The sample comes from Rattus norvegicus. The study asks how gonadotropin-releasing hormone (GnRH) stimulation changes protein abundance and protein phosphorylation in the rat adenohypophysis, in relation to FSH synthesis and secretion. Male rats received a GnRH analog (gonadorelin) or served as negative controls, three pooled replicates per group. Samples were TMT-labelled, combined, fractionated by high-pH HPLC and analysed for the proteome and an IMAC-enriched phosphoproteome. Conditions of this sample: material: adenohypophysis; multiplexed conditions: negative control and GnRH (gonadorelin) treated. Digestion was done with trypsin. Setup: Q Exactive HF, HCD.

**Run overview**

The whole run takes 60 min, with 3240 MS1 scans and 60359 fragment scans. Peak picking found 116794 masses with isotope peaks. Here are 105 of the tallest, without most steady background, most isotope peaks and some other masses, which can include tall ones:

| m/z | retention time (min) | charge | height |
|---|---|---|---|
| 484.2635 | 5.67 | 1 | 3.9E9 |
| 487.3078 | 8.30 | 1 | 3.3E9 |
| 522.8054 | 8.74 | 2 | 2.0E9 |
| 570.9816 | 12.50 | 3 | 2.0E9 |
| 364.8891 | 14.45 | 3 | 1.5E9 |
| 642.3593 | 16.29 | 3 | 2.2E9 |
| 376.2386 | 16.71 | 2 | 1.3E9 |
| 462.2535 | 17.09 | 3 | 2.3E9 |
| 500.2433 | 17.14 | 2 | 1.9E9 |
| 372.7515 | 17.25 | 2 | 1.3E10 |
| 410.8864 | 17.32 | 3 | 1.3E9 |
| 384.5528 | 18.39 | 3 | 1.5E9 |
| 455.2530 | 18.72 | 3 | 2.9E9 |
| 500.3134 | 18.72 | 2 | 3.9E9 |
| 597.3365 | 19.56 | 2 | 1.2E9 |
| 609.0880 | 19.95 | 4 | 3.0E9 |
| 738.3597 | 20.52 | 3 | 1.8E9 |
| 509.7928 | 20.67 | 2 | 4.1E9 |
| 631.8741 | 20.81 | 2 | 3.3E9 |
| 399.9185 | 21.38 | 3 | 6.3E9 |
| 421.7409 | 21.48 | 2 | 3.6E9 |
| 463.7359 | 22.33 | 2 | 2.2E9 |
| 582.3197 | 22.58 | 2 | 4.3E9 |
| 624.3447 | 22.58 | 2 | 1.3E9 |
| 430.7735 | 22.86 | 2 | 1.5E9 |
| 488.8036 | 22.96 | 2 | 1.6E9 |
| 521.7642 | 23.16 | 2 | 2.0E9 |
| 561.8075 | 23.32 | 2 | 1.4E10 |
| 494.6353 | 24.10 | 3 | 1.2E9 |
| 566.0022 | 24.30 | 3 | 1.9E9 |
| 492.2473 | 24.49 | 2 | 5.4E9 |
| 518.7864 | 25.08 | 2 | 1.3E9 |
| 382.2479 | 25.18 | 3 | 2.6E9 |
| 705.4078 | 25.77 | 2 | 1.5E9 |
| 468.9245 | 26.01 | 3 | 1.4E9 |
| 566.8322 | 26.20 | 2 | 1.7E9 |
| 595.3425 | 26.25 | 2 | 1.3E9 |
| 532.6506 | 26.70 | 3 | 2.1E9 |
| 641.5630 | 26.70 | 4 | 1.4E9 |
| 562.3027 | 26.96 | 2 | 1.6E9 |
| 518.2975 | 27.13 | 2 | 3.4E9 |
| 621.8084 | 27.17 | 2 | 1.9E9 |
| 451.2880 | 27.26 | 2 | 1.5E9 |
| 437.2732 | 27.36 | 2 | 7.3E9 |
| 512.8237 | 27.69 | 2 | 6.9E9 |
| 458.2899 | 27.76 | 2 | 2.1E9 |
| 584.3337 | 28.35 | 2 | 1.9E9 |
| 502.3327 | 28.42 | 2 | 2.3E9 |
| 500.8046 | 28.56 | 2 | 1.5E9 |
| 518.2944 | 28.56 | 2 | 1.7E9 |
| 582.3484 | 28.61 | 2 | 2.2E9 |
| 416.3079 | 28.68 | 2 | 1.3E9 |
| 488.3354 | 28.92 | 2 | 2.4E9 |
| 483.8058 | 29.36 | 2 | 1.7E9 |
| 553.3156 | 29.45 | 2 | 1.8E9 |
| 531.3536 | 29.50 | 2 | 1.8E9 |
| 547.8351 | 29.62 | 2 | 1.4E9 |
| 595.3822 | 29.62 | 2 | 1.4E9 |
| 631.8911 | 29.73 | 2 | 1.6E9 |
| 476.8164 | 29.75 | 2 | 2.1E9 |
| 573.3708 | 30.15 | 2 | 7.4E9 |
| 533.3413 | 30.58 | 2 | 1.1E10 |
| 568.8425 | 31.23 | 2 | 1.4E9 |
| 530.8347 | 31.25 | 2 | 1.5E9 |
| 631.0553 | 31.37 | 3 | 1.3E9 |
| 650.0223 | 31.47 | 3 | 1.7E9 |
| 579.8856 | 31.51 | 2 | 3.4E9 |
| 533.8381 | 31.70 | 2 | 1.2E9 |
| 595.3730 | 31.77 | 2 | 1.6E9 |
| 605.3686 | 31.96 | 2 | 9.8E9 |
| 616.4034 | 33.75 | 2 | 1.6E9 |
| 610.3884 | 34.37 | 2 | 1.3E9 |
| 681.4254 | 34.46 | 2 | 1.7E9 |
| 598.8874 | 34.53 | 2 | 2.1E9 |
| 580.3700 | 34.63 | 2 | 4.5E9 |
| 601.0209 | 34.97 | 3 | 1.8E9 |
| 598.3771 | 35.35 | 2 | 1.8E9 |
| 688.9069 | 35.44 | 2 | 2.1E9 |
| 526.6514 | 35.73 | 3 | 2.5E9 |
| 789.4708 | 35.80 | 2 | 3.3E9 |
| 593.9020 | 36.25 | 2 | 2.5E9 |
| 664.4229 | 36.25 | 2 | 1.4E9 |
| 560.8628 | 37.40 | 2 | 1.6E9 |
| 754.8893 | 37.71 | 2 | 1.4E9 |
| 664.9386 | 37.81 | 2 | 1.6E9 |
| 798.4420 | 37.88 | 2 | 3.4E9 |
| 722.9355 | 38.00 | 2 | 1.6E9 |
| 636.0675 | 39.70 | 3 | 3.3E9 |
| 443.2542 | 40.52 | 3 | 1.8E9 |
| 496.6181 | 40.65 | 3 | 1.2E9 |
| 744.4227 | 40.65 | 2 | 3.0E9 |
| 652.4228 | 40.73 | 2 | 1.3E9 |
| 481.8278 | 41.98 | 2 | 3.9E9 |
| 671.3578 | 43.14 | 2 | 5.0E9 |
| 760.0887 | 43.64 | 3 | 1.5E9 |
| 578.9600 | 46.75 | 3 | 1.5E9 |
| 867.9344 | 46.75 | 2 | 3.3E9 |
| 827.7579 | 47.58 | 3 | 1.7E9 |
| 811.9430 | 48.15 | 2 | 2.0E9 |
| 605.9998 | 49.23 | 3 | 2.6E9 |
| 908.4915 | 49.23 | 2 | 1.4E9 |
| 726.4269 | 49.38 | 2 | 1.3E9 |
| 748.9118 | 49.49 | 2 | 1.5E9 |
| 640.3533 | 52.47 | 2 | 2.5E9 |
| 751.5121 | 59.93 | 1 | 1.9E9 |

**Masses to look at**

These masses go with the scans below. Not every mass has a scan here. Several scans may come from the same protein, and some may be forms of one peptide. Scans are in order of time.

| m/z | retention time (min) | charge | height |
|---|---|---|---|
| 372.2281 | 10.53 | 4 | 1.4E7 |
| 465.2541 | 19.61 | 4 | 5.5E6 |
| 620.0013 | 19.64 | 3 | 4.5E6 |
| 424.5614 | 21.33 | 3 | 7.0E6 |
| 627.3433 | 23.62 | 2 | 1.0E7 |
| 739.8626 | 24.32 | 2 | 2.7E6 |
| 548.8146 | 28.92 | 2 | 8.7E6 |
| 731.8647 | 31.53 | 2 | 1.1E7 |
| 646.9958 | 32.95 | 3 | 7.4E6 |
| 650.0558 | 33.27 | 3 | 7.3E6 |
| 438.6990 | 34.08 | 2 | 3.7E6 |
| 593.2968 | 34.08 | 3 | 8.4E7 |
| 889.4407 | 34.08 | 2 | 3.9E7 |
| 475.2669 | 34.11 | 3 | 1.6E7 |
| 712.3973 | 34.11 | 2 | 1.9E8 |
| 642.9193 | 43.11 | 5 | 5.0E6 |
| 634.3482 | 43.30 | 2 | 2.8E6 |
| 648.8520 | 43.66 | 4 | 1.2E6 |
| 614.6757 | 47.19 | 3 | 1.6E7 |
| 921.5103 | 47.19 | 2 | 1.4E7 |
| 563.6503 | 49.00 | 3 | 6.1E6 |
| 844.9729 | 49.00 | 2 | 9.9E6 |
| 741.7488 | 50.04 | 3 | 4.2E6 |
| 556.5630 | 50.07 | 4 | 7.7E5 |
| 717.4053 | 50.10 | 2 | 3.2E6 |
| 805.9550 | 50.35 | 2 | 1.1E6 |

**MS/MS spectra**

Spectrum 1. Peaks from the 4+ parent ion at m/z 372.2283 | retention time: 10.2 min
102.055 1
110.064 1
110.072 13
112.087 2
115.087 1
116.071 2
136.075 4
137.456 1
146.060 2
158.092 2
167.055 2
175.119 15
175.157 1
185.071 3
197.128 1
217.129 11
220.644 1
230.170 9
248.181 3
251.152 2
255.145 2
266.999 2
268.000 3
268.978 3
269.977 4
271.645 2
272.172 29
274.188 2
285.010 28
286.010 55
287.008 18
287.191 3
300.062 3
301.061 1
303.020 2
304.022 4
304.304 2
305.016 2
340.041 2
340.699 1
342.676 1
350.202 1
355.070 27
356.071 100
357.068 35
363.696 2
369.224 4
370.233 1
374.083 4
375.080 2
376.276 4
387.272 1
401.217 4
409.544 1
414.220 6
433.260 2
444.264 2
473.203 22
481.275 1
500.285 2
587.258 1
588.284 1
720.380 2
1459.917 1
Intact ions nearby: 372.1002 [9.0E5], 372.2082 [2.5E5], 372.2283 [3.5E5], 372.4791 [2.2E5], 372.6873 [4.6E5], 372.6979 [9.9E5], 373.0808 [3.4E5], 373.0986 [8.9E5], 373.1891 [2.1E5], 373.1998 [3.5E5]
First choice: unknown

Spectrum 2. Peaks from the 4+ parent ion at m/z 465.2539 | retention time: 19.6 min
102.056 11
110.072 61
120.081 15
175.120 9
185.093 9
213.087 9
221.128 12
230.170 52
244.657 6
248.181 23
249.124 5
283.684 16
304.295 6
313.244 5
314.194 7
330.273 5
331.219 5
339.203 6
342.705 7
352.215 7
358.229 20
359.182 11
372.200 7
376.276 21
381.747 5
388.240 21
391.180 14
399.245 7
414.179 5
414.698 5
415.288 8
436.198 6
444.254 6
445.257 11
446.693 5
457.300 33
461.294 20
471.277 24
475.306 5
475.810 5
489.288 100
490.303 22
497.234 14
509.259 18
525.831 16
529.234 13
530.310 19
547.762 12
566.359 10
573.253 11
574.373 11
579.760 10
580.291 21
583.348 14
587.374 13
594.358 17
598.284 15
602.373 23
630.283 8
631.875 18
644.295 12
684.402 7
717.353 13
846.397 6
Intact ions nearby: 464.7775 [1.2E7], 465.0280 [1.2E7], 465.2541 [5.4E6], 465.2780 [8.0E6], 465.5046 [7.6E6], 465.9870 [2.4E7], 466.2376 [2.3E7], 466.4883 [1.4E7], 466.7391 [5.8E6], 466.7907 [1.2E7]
First choice: K(+229.16)GDEC(+57.02)ELLGHNK(+229.16) (prob. 0.85)
Protein: Elongation factor Tu, mitochondrial (Tufm, P85834)
Ion assignments:
ion	m/z
y1	376.276
y3^2+	314.194
y4	684.402
y4^2+	342.705
y5^2+	399.245
b2	415.288
b3	530.310
a1	330.273
immonium E	102.056
immonium H	110.072
cleaved tag	230.170

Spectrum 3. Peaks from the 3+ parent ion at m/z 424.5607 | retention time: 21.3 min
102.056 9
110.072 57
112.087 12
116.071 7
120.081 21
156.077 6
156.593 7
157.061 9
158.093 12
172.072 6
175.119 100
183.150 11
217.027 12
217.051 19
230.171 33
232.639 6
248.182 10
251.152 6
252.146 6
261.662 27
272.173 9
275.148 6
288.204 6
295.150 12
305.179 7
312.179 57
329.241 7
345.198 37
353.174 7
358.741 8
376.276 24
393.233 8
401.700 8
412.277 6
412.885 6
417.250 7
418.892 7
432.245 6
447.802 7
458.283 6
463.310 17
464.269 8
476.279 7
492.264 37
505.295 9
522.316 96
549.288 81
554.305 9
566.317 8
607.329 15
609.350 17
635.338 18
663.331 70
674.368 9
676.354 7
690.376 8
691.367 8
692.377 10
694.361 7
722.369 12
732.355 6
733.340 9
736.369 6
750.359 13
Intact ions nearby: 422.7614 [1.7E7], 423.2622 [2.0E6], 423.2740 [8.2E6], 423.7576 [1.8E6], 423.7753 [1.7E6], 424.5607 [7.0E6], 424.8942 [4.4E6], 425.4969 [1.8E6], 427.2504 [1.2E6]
First choice: (+229.16)-DFGNSPLHR (prob. 0.99)
Protein: Polypyrimidine tract-binding protein 2 (Ptbp2, Q66H20)
Ion assignments:
ion	m/z
y1	175.119
y2	312.179
y2^2+	156.593
y4	522.316
y4^2+	261.662
y5	609.350
y5^2+	305.179
b1	345.198
b2	492.264
b3	549.288
b4	663.331
b5	750.359
y1-17	158.093
y2-17	295.150
b5-18	732.355
b5-17	733.340
a2	464.269
a4	635.338
a5	722.369
internal GN	172.072
internal LH	251.152
immonium H	110.072
immonium R-17	112.087
immonium F	120.081
cleaved tag	230.171

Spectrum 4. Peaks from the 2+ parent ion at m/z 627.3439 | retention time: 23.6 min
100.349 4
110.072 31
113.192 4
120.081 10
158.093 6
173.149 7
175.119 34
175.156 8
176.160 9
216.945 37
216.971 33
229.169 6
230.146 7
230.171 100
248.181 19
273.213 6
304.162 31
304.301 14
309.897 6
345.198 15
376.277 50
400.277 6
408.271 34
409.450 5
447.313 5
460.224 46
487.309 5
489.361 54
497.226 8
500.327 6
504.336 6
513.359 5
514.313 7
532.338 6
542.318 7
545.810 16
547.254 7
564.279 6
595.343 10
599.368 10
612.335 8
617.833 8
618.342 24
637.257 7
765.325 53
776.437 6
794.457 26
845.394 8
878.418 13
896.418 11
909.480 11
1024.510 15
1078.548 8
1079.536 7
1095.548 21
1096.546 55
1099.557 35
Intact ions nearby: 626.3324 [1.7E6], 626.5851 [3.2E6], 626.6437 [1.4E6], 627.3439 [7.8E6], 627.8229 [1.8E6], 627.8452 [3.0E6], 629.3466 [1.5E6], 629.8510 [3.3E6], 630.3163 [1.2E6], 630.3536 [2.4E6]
First choice: (+229.16)-DSDMSIK(+229.16) (prob. 0.25); or (+229.16)-DDSMSIK(+229.16) (prob. 0.10)
These differ by one swap of neighbours.
Protein: Spermatogenesis associated 7 (Spata7, F1LP56), if the peptide is right
Ion assignments (top candidate):
ion	m/z
y1	376.277
y2	489.361
y6	909.480
b1	345.198
b3	547.254
b5	765.325
b6	878.418
precursor-18^2+	618.342
cleaved tag	230.171

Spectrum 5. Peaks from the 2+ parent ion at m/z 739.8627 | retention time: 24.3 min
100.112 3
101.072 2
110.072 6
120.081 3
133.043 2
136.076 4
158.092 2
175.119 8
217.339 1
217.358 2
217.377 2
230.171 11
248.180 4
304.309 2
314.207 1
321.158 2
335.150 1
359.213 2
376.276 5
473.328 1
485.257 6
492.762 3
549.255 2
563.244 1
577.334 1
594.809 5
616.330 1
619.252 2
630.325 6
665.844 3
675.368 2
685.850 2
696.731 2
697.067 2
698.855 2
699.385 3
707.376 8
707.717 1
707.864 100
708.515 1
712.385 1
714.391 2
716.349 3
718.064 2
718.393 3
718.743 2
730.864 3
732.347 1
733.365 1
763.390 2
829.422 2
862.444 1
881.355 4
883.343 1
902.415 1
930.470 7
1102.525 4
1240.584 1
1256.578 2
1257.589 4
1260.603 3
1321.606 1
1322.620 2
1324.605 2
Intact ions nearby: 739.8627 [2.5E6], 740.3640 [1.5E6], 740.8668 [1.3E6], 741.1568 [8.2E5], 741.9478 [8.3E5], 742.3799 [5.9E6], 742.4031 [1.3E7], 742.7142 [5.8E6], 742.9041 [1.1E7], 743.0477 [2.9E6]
First choice: (+229.16)-M(+15.99)GDTLYSQYR (prob. 0.90)
Protein: Embigin (Emb, O88775)
Ion assignments:
ion	m/z
y1	175.119
y6	829.422
y7	930.470
y9	1102.525
b3	549.255
b5	763.390
y1-17	158.092
y2-17	321.158
b3-64	485.257
b5-64	699.385
precursor-64^2+	707.864
precursor-18^2+	730.864
immonium Q	101.072
immonium Y	136.076
cleaved tag	230.171

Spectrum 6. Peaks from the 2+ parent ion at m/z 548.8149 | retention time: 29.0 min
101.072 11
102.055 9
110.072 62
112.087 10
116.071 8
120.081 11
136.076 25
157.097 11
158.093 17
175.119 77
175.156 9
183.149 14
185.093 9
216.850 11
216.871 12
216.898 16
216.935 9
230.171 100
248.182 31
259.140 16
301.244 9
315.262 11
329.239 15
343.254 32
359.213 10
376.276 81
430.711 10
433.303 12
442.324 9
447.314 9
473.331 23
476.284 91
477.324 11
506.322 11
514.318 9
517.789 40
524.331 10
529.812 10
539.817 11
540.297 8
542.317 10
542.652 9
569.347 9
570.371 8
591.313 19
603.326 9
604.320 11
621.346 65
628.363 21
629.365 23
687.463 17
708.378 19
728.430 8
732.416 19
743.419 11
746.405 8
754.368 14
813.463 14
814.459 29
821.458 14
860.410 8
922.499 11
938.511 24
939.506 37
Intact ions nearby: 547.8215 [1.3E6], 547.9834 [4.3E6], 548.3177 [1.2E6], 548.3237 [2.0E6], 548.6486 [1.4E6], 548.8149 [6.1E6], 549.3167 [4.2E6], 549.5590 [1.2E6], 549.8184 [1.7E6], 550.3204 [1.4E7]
First choice: (+229.16)-LYN(+0.98)SLTR (prob. 0.99)
Protein: Cysteine--tRNA ligase, cytoplasmic (Cars1, A6HYC6)
Ion assignments:
ion	m/z
y1	175.119
y4	476.284
y5	591.313
y6	754.368
b1	343.254
b2	506.322
b3	621.346
b4	708.378
b5	821.458
b6	922.499
y1-17	158.093
y2-17	259.140
b3-18	603.326
b3-17	604.320
a1	315.262
precursor-18^2+	539.817
precursor-17^2+	540.297
immonium R-17	112.087
immonium Y	136.076
cleaved tag	230.171

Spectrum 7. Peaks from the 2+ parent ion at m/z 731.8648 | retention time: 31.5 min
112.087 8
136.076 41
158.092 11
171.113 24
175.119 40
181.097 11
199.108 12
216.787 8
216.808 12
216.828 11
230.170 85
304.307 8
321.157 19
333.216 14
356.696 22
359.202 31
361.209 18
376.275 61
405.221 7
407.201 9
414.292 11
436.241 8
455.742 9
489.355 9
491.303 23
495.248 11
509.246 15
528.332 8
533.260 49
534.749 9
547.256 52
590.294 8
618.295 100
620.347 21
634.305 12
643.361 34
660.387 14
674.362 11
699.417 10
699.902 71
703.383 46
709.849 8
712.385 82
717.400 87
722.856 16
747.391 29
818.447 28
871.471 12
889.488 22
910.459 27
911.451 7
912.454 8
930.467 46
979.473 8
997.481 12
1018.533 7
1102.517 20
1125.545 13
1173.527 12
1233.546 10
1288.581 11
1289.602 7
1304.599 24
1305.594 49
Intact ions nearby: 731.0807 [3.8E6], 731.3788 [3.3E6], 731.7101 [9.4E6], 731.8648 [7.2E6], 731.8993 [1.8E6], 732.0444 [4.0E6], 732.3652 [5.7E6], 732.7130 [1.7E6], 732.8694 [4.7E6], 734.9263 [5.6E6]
Relative to scan 5, this peptide measures about 16.00 Da lighter. Recurring here: scan 5's y1, y7 and y9. Moved by the same mass: that scan's b3 to 533.260, b5 to 747.391.
First choice: (+229.16)-MGDTLYSQYR (prob. 0.99)
Protein: Embigin (Emb, O88775)
Ion assignments:
ion	m/z
y1	175.119
y7	930.467
y9	1102.517
b1	361.209
b3	533.260
b4	634.305
b5	747.391
b6	910.459
b7	997.481
b8	1125.545
y1-17	158.092
y2-17	321.157
y7-18	912.454
b7-18	979.473
a1	333.216
precursor-18^2+	722.856
immonium R-17	112.087
immonium Y	136.076
cleaved tag	230.170

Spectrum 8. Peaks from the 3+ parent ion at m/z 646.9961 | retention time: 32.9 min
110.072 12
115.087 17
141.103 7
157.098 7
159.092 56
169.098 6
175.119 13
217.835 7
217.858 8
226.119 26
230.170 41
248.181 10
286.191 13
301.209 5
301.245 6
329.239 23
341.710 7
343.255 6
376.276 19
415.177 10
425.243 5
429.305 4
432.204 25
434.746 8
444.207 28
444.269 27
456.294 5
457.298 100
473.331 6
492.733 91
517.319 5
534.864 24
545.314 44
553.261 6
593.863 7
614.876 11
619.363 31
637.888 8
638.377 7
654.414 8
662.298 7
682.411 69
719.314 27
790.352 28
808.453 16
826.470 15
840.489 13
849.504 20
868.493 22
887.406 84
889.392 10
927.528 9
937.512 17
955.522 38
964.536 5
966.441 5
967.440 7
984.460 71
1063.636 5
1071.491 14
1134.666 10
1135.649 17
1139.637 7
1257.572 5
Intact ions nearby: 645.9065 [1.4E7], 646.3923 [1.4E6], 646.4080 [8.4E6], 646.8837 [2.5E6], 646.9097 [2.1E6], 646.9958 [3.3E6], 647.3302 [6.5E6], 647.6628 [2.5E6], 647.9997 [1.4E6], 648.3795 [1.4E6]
First choice: (+229.16)-VQPQWSPPAGTEPC(+57.02)R (prob. 0.99)
Protein: Cysteine--tRNA ligase, cytoplasmic (Cars1, A6HYC6)
Ion assignments:
ion	m/z
y1	175.119
y3	432.204
y5	662.298
y6	719.314
y7	790.352
y8	887.406
y8^2+	444.207
y9	984.460
y9^2+	492.733
y10	1071.491
y11	1257.572
b1	329.239
b2	457.298
b4	682.411
b5	868.493
b6	955.522
y3-17	415.177
y9-18	966.441
y9-17	967.440
b6-18	937.512
a1	301.245
a2	429.305
a4	654.414
a5	840.489
a6	927.528
internal PA-28	141.103
internal PA	169.098
internal QP	226.119
internal PPAGTE	553.261
immonium W	159.092
cleaved tag	230.170

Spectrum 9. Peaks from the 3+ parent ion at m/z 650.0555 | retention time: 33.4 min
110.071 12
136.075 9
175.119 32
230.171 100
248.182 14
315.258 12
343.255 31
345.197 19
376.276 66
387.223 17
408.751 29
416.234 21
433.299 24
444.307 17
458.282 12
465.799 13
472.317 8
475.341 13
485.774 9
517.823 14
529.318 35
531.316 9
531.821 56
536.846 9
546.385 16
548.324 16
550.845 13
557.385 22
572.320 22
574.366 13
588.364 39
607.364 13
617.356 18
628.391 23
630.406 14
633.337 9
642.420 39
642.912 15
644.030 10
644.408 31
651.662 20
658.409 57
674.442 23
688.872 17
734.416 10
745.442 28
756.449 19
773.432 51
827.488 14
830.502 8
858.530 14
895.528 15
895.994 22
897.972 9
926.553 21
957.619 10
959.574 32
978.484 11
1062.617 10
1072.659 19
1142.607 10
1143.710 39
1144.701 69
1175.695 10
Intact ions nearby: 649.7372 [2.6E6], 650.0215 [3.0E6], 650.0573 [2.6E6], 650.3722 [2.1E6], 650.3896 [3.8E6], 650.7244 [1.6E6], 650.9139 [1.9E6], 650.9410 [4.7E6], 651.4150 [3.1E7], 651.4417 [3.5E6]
First choice: (+229.16)-NK(+229.16)DVFIPQDGK(+229.16) (prob. 0.99)
Protein: Cysteine--tRNA ligase, cytoplasmic (Cars1, A6HYC6)
Ion assignments:
ion	m/z
y1	376.276
y2	433.299
y3	548.324
y5	773.432
y5^2+	387.223
b3^2+	408.751
b4^2+	458.282
b5	1062.617
b5^2+	531.821
b6^2+	588.364
cleaved tag	230.171

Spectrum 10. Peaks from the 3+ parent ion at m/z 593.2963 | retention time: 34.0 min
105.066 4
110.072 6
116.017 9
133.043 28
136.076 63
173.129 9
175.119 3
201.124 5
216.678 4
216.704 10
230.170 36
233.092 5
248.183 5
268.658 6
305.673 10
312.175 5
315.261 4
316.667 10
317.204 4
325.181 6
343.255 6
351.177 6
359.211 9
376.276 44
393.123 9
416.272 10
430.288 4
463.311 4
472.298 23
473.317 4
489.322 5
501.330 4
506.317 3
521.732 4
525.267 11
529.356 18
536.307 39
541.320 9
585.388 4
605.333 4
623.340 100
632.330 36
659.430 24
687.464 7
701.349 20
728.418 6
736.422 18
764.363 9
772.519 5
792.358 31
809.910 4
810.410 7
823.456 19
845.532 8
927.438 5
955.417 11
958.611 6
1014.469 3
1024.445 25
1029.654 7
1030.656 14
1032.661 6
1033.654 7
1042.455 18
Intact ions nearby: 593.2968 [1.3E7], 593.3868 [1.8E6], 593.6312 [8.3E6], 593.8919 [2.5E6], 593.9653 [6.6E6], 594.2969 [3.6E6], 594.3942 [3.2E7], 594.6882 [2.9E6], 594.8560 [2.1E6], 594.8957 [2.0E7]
First choice: (+229.16)-EIC(+57.02)C(+57.02)YSISC(+57.02)K(+229.16) (prob. 0.99)
Protein: ADP-ribosylation factor-like protein 8B (Arl8b, Q66HA6)
Ion assignments:
ion	m/z
y1	376.276
y2	536.307
y2^2+	268.658
y3	623.340
y3^2+	312.175
y4	736.422
y5	823.456
b1	359.211
b2	472.298
b3	632.330
b4	792.358
b5	955.417
b6	1042.455
y3-18	605.333
b6-18	1024.445
a4	764.363
internal SI-28	173.129
internal SI	201.124
immonium C(cam)	133.043
immonium Y	136.076
cleaved tag	230.170

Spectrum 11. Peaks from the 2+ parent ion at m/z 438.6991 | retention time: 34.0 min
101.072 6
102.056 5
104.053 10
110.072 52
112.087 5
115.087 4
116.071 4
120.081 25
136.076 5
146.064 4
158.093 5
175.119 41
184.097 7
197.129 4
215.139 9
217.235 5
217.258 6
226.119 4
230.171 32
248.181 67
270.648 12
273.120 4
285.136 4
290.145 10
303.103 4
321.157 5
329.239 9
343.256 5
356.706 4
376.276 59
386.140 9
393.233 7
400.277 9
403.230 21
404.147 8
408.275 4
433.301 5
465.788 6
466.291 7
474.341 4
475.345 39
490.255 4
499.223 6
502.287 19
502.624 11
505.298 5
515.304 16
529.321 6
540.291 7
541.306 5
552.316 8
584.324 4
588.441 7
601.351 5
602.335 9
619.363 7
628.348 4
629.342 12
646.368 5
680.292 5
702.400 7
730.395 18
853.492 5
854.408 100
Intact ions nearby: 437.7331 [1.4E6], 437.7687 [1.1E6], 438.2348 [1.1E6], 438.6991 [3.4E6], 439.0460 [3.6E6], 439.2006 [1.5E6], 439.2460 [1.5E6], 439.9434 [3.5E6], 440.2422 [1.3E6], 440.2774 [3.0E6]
First choice: unassigned

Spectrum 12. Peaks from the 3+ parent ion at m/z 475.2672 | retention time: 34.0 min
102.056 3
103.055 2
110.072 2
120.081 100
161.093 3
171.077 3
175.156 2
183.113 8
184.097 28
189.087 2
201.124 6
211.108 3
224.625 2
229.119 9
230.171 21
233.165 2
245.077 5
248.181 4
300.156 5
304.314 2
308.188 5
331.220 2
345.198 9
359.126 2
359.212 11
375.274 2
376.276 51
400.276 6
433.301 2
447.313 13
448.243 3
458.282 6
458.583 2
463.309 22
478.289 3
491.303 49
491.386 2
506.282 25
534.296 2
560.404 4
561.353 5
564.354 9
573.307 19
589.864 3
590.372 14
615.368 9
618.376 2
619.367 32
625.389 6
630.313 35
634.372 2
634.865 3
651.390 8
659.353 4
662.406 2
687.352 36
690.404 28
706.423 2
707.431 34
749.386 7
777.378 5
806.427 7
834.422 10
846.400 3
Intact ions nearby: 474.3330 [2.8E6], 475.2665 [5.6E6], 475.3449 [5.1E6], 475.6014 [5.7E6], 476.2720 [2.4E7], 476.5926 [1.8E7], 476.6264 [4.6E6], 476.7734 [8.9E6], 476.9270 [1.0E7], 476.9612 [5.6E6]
First choice: (+229.16)-EVDNFVDK(+229.16) (prob. 0.99)
Protein: Coatomer subunit delta (Arcn1, Q66H80)
Ion assignments:
ion	m/z
y1	376.276
y2	491.303
y3	590.372
b1	359.212
b2	458.282
b3	573.307
b4	687.352
b5	834.422
a1	331.220
a4	659.353
a5	806.427
immonium E	102.056
immonium F	120.081
cleaved tag	230.171

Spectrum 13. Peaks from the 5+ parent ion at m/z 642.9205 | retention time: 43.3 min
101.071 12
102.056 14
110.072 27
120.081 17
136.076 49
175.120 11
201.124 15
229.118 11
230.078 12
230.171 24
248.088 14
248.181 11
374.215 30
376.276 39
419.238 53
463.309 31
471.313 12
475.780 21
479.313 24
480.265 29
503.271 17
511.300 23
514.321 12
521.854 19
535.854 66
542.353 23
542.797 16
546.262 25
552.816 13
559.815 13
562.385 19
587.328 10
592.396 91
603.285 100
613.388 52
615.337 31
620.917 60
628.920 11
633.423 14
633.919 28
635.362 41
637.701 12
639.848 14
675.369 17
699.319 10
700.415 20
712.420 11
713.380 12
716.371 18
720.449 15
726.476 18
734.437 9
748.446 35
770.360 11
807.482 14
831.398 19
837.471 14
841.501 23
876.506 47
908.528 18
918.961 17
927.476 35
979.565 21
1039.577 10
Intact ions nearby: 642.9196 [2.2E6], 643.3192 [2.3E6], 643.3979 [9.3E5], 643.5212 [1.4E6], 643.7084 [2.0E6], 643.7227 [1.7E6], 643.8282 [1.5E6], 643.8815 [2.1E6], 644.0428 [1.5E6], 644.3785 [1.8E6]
First choice: (+229.16)-LQAALDNEAGGRPAMEPGN(+0.98)GSLDLGGDAAGR (prob. 0.90)
Protein: Heterogeneous nuclear ribonucleoprotein U (Hnrnpu, Q6IMY8)
Ion assignments:
ion	m/z
y1	175.120
y4	374.215
y6	546.262
y7	603.285
y8	716.371
y9	831.398
b2	471.313
b3	542.353
b4	613.388
b5	726.476
b6	841.501
b12^2+	713.380
b16^2+	927.476
b16-17^2+	918.961
internal GN(+0.98)G	230.078
immonium Q	101.071
immonium E	102.056
cleaved tag	230.171

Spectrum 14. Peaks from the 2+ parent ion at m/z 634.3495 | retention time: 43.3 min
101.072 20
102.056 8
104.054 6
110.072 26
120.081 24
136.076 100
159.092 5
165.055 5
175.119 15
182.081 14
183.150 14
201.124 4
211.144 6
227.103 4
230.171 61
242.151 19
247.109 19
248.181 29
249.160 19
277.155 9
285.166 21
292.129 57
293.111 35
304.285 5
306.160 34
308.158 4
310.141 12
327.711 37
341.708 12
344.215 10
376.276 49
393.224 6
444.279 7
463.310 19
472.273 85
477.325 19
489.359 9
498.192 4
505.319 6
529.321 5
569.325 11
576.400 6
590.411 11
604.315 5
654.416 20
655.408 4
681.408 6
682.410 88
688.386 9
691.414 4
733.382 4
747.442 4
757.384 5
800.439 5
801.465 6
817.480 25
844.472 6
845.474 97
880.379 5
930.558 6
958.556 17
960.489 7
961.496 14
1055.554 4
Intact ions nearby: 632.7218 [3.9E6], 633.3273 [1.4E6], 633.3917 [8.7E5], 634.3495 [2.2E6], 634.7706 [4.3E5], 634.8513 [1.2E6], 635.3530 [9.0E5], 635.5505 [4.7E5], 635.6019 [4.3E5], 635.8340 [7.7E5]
First choice: (+229.16)-NQPIYIQY (prob. 0.99)
Protein: Polypyrimidine tract-binding protein 2 (Ptbp2, Q66H20)
Ion assignments:
ion	m/z
y1	182.081
y2	310.141
b1	344.215
b2	472.273
b3	569.325
b4	682.410
b5	845.474
b6	958.556
y2-18	292.129
y2-17	293.111
a2	444.279
a4	654.416
a5	817.480
a6	930.558
immonium Q	101.072
immonium Y	136.076
cleaved tag	230.171

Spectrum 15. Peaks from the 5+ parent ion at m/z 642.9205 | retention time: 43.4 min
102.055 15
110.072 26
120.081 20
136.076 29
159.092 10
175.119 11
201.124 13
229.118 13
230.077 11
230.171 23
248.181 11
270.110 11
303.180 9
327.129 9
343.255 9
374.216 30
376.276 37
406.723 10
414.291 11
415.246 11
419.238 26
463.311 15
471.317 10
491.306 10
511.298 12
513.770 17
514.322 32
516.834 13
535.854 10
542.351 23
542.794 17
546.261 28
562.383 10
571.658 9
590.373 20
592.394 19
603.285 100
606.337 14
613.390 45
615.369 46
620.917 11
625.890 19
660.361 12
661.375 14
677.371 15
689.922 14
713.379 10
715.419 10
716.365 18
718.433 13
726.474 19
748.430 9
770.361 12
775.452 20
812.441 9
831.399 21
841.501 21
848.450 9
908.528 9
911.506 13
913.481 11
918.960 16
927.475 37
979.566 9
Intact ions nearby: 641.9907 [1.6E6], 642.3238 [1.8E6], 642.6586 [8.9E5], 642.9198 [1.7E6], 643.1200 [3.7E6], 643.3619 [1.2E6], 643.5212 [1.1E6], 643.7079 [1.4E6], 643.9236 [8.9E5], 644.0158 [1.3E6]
The same precursor as scan 13 and at about the same time. The peaks in common include that scan's b6, b16^2+, y1, y4, y6, y7, y8 and y9.
First choice: (+229.16)-LQAALDNEAGGRPAMEPGN(+0.98)GSLDLGGDAAGR (prob. 0.90)
Protein: Heterogeneous nuclear ribonucleoprotein U (Hnrnpu, Q6IMY8)
Ion assignments:
ion	m/z
y1	175.119
y3	303.180
y4	374.216
y6	546.261
y7	603.285
y8	716.365
y9	831.399
b1	343.255
b2	471.317
b3	542.351
b4	613.390
b5	726.474
b6	841.501
b16^2+	927.475
b16-17^2+	918.960
internal GN(+0.98)G	230.077
internal PGN(+0.98)	270.110
internal PGN(+0.98)G	327.129
immonium E	102.055
cleaved tag	230.171

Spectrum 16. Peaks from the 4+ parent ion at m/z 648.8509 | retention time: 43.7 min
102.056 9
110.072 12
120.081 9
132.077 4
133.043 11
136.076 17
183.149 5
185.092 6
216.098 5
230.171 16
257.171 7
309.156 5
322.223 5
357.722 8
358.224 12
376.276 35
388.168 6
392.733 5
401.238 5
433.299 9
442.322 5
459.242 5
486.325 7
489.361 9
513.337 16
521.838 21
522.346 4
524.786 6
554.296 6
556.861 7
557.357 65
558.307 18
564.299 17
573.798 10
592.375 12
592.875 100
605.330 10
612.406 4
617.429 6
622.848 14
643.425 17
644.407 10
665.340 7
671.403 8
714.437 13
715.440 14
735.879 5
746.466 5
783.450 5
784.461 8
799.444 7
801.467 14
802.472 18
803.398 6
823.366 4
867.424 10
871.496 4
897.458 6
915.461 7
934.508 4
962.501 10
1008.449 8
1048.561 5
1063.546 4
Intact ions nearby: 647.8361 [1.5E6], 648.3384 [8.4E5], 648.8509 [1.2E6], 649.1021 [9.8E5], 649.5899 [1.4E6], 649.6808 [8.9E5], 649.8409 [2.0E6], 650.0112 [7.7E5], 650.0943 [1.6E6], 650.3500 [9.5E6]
First choice: (+229.16)-NDPDDGK(+229.16)EFEQIEQLK(+229.16) (prob. 0.90)
Protein: Embigin (Emb, O88775)
Ion assignments:
ion	m/z
y1	376.276
y2	489.361
y3	617.429
y4	746.466
b2	459.242
b8^2+	665.340
b10^2+	803.398
b11^2+	867.424
b12-17^2+	915.461
immonium E	102.056
immonium F	120.081
cleaved tag	230.171

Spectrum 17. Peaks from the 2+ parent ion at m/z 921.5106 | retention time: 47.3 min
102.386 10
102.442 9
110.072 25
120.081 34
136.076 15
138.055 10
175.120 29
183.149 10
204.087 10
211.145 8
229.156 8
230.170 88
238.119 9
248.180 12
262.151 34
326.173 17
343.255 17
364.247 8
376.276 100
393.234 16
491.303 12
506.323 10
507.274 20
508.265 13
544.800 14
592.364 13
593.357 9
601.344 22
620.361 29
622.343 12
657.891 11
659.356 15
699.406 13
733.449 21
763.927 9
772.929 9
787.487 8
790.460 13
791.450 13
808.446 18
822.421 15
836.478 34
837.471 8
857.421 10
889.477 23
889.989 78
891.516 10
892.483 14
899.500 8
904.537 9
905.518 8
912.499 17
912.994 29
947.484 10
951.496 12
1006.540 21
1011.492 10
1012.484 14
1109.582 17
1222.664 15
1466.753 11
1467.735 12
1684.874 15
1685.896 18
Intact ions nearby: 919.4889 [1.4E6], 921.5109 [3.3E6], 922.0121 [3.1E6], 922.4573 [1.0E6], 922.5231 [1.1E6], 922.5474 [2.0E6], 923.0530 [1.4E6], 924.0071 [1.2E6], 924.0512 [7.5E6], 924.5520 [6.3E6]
First choice: (+229.16)-YNILGTN(+0.98)TIMDK(+229.16) (prob. 0.99)
Protein: Heterogeneous nuclear ribonucleoprotein U (Hnrnpu, Q6IMY8)
Ion assignments:
ion	m/z
y1	376.276
y2	491.303
y3	622.343
y5	836.478
y6	951.496
y8	1109.582
y9	1222.664
b1	393.234
b2	507.274
b3	620.361
b4	733.449
b5	790.460
b6	891.516
b7	1006.540
b11	1466.753
y10-18^2+	659.356
a3	592.364
precursor-18^2+	912.499
precursor-17^2+	912.994
immonium Y	136.076
cleaved tag	230.170

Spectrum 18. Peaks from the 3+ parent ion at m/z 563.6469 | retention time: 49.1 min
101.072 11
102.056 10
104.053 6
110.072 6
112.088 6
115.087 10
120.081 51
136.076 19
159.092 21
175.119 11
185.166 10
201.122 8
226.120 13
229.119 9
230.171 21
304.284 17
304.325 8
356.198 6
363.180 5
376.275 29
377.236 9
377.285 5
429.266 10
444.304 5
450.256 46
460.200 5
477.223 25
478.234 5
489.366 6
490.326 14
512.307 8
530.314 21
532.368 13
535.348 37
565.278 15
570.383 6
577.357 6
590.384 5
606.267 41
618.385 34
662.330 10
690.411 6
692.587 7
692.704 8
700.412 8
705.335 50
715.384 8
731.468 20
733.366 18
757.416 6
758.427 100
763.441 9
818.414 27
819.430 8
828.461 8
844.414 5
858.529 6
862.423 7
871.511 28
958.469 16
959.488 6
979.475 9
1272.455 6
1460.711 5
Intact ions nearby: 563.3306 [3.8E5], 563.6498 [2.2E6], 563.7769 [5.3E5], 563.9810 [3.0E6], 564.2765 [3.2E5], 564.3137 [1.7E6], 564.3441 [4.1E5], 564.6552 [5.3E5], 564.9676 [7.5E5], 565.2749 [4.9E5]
First choice: (+229.16)-AGATLDILVENMGR (prob. 0.99)
Protein: Beta-galactosidase (Glb1, A6I3N5)
Ion assignments:
ion	m/z
y1	175.119
y3	363.180
y4	477.223
y5	606.267
y6	705.335
y7	818.414
b3	429.266
b4	530.314
b6	758.427
b7	871.511
y4-17	460.200
b4-18	512.307
immonium E	102.056
immonium M	104.053
immonium R-17	112.088
cleaved tag	230.171

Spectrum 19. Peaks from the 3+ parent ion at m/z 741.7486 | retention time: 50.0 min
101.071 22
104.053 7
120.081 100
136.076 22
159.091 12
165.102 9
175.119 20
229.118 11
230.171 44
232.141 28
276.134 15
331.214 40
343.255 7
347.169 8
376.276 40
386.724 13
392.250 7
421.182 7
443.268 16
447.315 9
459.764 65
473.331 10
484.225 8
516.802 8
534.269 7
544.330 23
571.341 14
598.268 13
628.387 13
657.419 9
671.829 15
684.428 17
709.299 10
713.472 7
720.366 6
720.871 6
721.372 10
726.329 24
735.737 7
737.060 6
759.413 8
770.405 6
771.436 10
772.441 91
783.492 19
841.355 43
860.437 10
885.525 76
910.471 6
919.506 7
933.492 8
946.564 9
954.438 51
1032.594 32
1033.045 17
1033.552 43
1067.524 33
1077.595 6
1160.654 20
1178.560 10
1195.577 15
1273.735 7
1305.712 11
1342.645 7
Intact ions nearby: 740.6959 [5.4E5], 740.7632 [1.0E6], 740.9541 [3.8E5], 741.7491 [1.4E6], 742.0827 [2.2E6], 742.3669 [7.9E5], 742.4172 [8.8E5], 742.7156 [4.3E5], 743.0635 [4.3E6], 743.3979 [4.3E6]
First choice: (+229.16)-GVNAIVYMIDAADREK(+229.16) (prob. 0.99)
Protein: ADP-ribosylation factor-like protein 8B (Arl8b, Q66HA6)
Ion assignments:
ion	m/z
y1	376.276
y3^2+	331.214
y6^2+	459.764
y7	1033.552
y10^2+	720.871
y11^2+	770.405
b4	571.341
b5	684.428
b6	783.492
b7	946.564
b8	1077.595
b10	1305.712
y4-17	759.413
precursor-18^3+	735.737
immonium M	104.053
immonium Y	136.076
cleaved tag	230.171
y10^2+ iso1	721.372

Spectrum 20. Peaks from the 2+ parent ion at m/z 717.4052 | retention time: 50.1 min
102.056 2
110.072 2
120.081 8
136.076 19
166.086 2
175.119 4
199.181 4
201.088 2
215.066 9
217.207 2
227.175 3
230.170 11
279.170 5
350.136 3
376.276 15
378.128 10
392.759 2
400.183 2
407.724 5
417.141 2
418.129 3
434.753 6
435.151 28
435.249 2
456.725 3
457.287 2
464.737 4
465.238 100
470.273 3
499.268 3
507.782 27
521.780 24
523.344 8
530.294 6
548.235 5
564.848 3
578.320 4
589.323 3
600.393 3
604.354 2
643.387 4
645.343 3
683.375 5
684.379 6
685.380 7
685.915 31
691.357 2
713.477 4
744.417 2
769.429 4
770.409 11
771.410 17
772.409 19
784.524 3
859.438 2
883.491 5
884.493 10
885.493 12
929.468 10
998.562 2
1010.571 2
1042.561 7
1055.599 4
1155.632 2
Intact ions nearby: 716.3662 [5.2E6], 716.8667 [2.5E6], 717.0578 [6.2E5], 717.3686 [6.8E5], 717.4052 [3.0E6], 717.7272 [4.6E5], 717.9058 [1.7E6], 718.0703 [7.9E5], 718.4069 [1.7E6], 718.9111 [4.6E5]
First choice: (+229.16)-YHLGNDIILF (prob. 0.99)
Protein: Beta-galactosidase (Glb1, A6I3N5)
Ion assignments:
ion	m/z
y1	166.086
y2	279.170
b2	530.294
b3	643.387
b5^2+	407.724
b6	929.468
b6^2+	465.238
b7	1042.561
b7^2+	521.780
b8	1155.632
b8^2+	578.320
b6-17^2+	456.725
internal LGND	400.183
immonium H	110.072
immonium F	120.081
immonium Y	136.076
cleaved tag	230.170

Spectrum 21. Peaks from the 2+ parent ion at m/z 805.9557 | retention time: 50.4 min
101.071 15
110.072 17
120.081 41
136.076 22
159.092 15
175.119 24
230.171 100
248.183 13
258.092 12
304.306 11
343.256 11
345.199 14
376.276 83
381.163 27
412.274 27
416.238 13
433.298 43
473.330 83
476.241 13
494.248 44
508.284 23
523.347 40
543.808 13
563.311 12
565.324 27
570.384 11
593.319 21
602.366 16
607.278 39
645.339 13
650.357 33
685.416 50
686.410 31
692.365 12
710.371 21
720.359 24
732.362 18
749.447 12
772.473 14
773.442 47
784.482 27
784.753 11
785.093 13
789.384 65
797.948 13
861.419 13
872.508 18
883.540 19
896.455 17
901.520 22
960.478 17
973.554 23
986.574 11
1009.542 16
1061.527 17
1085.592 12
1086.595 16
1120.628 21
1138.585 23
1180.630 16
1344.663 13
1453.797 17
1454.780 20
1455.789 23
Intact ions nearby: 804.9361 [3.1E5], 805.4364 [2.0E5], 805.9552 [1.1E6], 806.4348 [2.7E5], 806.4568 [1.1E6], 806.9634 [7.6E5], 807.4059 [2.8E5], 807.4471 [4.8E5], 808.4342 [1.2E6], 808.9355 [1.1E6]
First choice: (+229.16)-GEFFWLEPK(+229.16) (prob. 0.99)
Protein: Large neutral amino acids transporter small subunit 2 (Slc7a8, Q9WVR6)
Ion assignments:
ion	m/z
y1	376.276
y2	473.330
y3	602.366
y5	901.520
b2	416.238
b3	563.311
b4	710.371
b5	896.455
b6	1009.542
b7	1138.585
y5-18	883.540
b4-18	692.365
immonium F	120.081
immonium W	159.092
cleaved tag	230.171

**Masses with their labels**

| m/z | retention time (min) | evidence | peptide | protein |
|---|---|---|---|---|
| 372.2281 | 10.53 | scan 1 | unassigned | - |
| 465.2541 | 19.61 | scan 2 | K(+229.16)GDEC(+57.02)ELLGHNK(+229.16) | Tufm |
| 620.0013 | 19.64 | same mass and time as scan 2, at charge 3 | K(+229.16)GDEC(+57.02)ELLGHNK(+229.16) | Tufm |
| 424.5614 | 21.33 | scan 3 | (+229.16)-DFGNSPLHR | Ptbp2 |
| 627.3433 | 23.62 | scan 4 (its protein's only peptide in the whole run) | (+229.16)-DSDMSIK(+229.16) (only a guess) | Spata7, if the peptide is right (rests on one peptide) |
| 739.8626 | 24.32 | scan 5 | (+229.16)-M(+15.99)GDTLYSQYR | Emb |
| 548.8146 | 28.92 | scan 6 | (+229.16)-LYN(+0.98)SLTR | Cars1 |
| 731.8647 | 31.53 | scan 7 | (+229.16)-MGDTLYSQYR | Emb |
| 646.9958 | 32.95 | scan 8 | (+229.16)-VQPQWSPPAGTEPC(+57.02)R | Cars1 |
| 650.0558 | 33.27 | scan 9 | (+229.16)-NK(+229.16)DVFIPQDGK(+229.16) | Cars1 |
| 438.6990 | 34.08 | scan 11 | unassigned | - |
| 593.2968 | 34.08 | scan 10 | (+229.16)-EIC(+57.02)C(+57.02)YSISC(+57.02)K(+229.16) | Arl8b |
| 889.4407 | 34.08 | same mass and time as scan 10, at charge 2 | (+229.16)-EIC(+57.02)C(+57.02)YSISC(+57.02)K(+229.16) | Arl8b |
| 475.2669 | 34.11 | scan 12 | (+229.16)-EVDNFVDK(+229.16) | Arcn1 |
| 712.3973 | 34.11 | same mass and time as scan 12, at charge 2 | (+229.16)-EVDNFVDK(+229.16) | Arcn1 |
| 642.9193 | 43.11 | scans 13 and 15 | (+229.16)-LQAALDNEAGGRPAMEPGN(+0.98)GSLDLGGDAAGR | Hnrnpu |
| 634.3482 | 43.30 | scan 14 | (+229.16)-NQPIYIQY | Ptbp2 |
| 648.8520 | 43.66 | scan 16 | (+229.16)-NDPDDGK(+229.16)EFEQIEQLK(+229.16) | Emb |
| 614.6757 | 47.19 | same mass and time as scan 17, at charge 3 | (+229.16)-YNILGTN(+0.98)TIMDK(+229.16) | Hnrnpu |
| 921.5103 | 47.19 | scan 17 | (+229.16)-YNILGTN(+0.98)TIMDK(+229.16) | Hnrnpu |
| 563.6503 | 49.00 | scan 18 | (+229.16)-AGATLDILVENMGR | Glb1 |
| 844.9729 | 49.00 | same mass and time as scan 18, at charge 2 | (+229.16)-AGATLDILVENMGR | Glb1 |
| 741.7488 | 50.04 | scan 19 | (+229.16)-GVNAIVYMIDAADREK(+229.16) | Arl8b |
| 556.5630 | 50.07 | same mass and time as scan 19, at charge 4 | (+229.16)-GVNAIVYMIDAADREK(+229.16) | Arl8b |
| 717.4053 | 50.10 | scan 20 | (+229.16)-YHLGNDIILF | Glb1 |
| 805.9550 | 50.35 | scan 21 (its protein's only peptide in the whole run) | (+229.16)-GEFFWLEPK(+229.16) | Slc7a8 (rests on one peptide) |

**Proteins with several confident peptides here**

- Scans 3 and 14: 2 peptides of Polypyrimidine tract-binding protein 2 (Ptbp2, Q66H20). These scans cover residues 123-130 and 430-438 of its 531 residues.
- Scans 5, 7 and 16: 2 peptides of Embigin (Emb, O88775). These scans cover residues 121-130 and 291-306 of its 328 residues.
- Scans 6, 8 and 9: 3 peptides of Cysteine--tRNA ligase, cytoplasmic (Cars1, A6HYC6). These scans cover residues 97-111 and 114-131 of its 831 residues.
- Scans 10 and 19: 2 peptides of ADP-ribosylation factor-like protein 8B (Arl8b, Q66HA6). These scans cover residues 88-103 and 156-165 of its 186 residues.
- Scans 13, 15 and 17: 2 peptides of Heterogeneous nuclear ribonucleoprotein U (Hnrnpu, Q6IMY8). These scans cover residues 38-68 and 499-510 of its 798 residues.
- Scans 18 and 20: 2 peptides of Beta-galactosidase (Glb1, A6I3N5). These scans cover residues 210-219 and 471-484 of its 647 residues.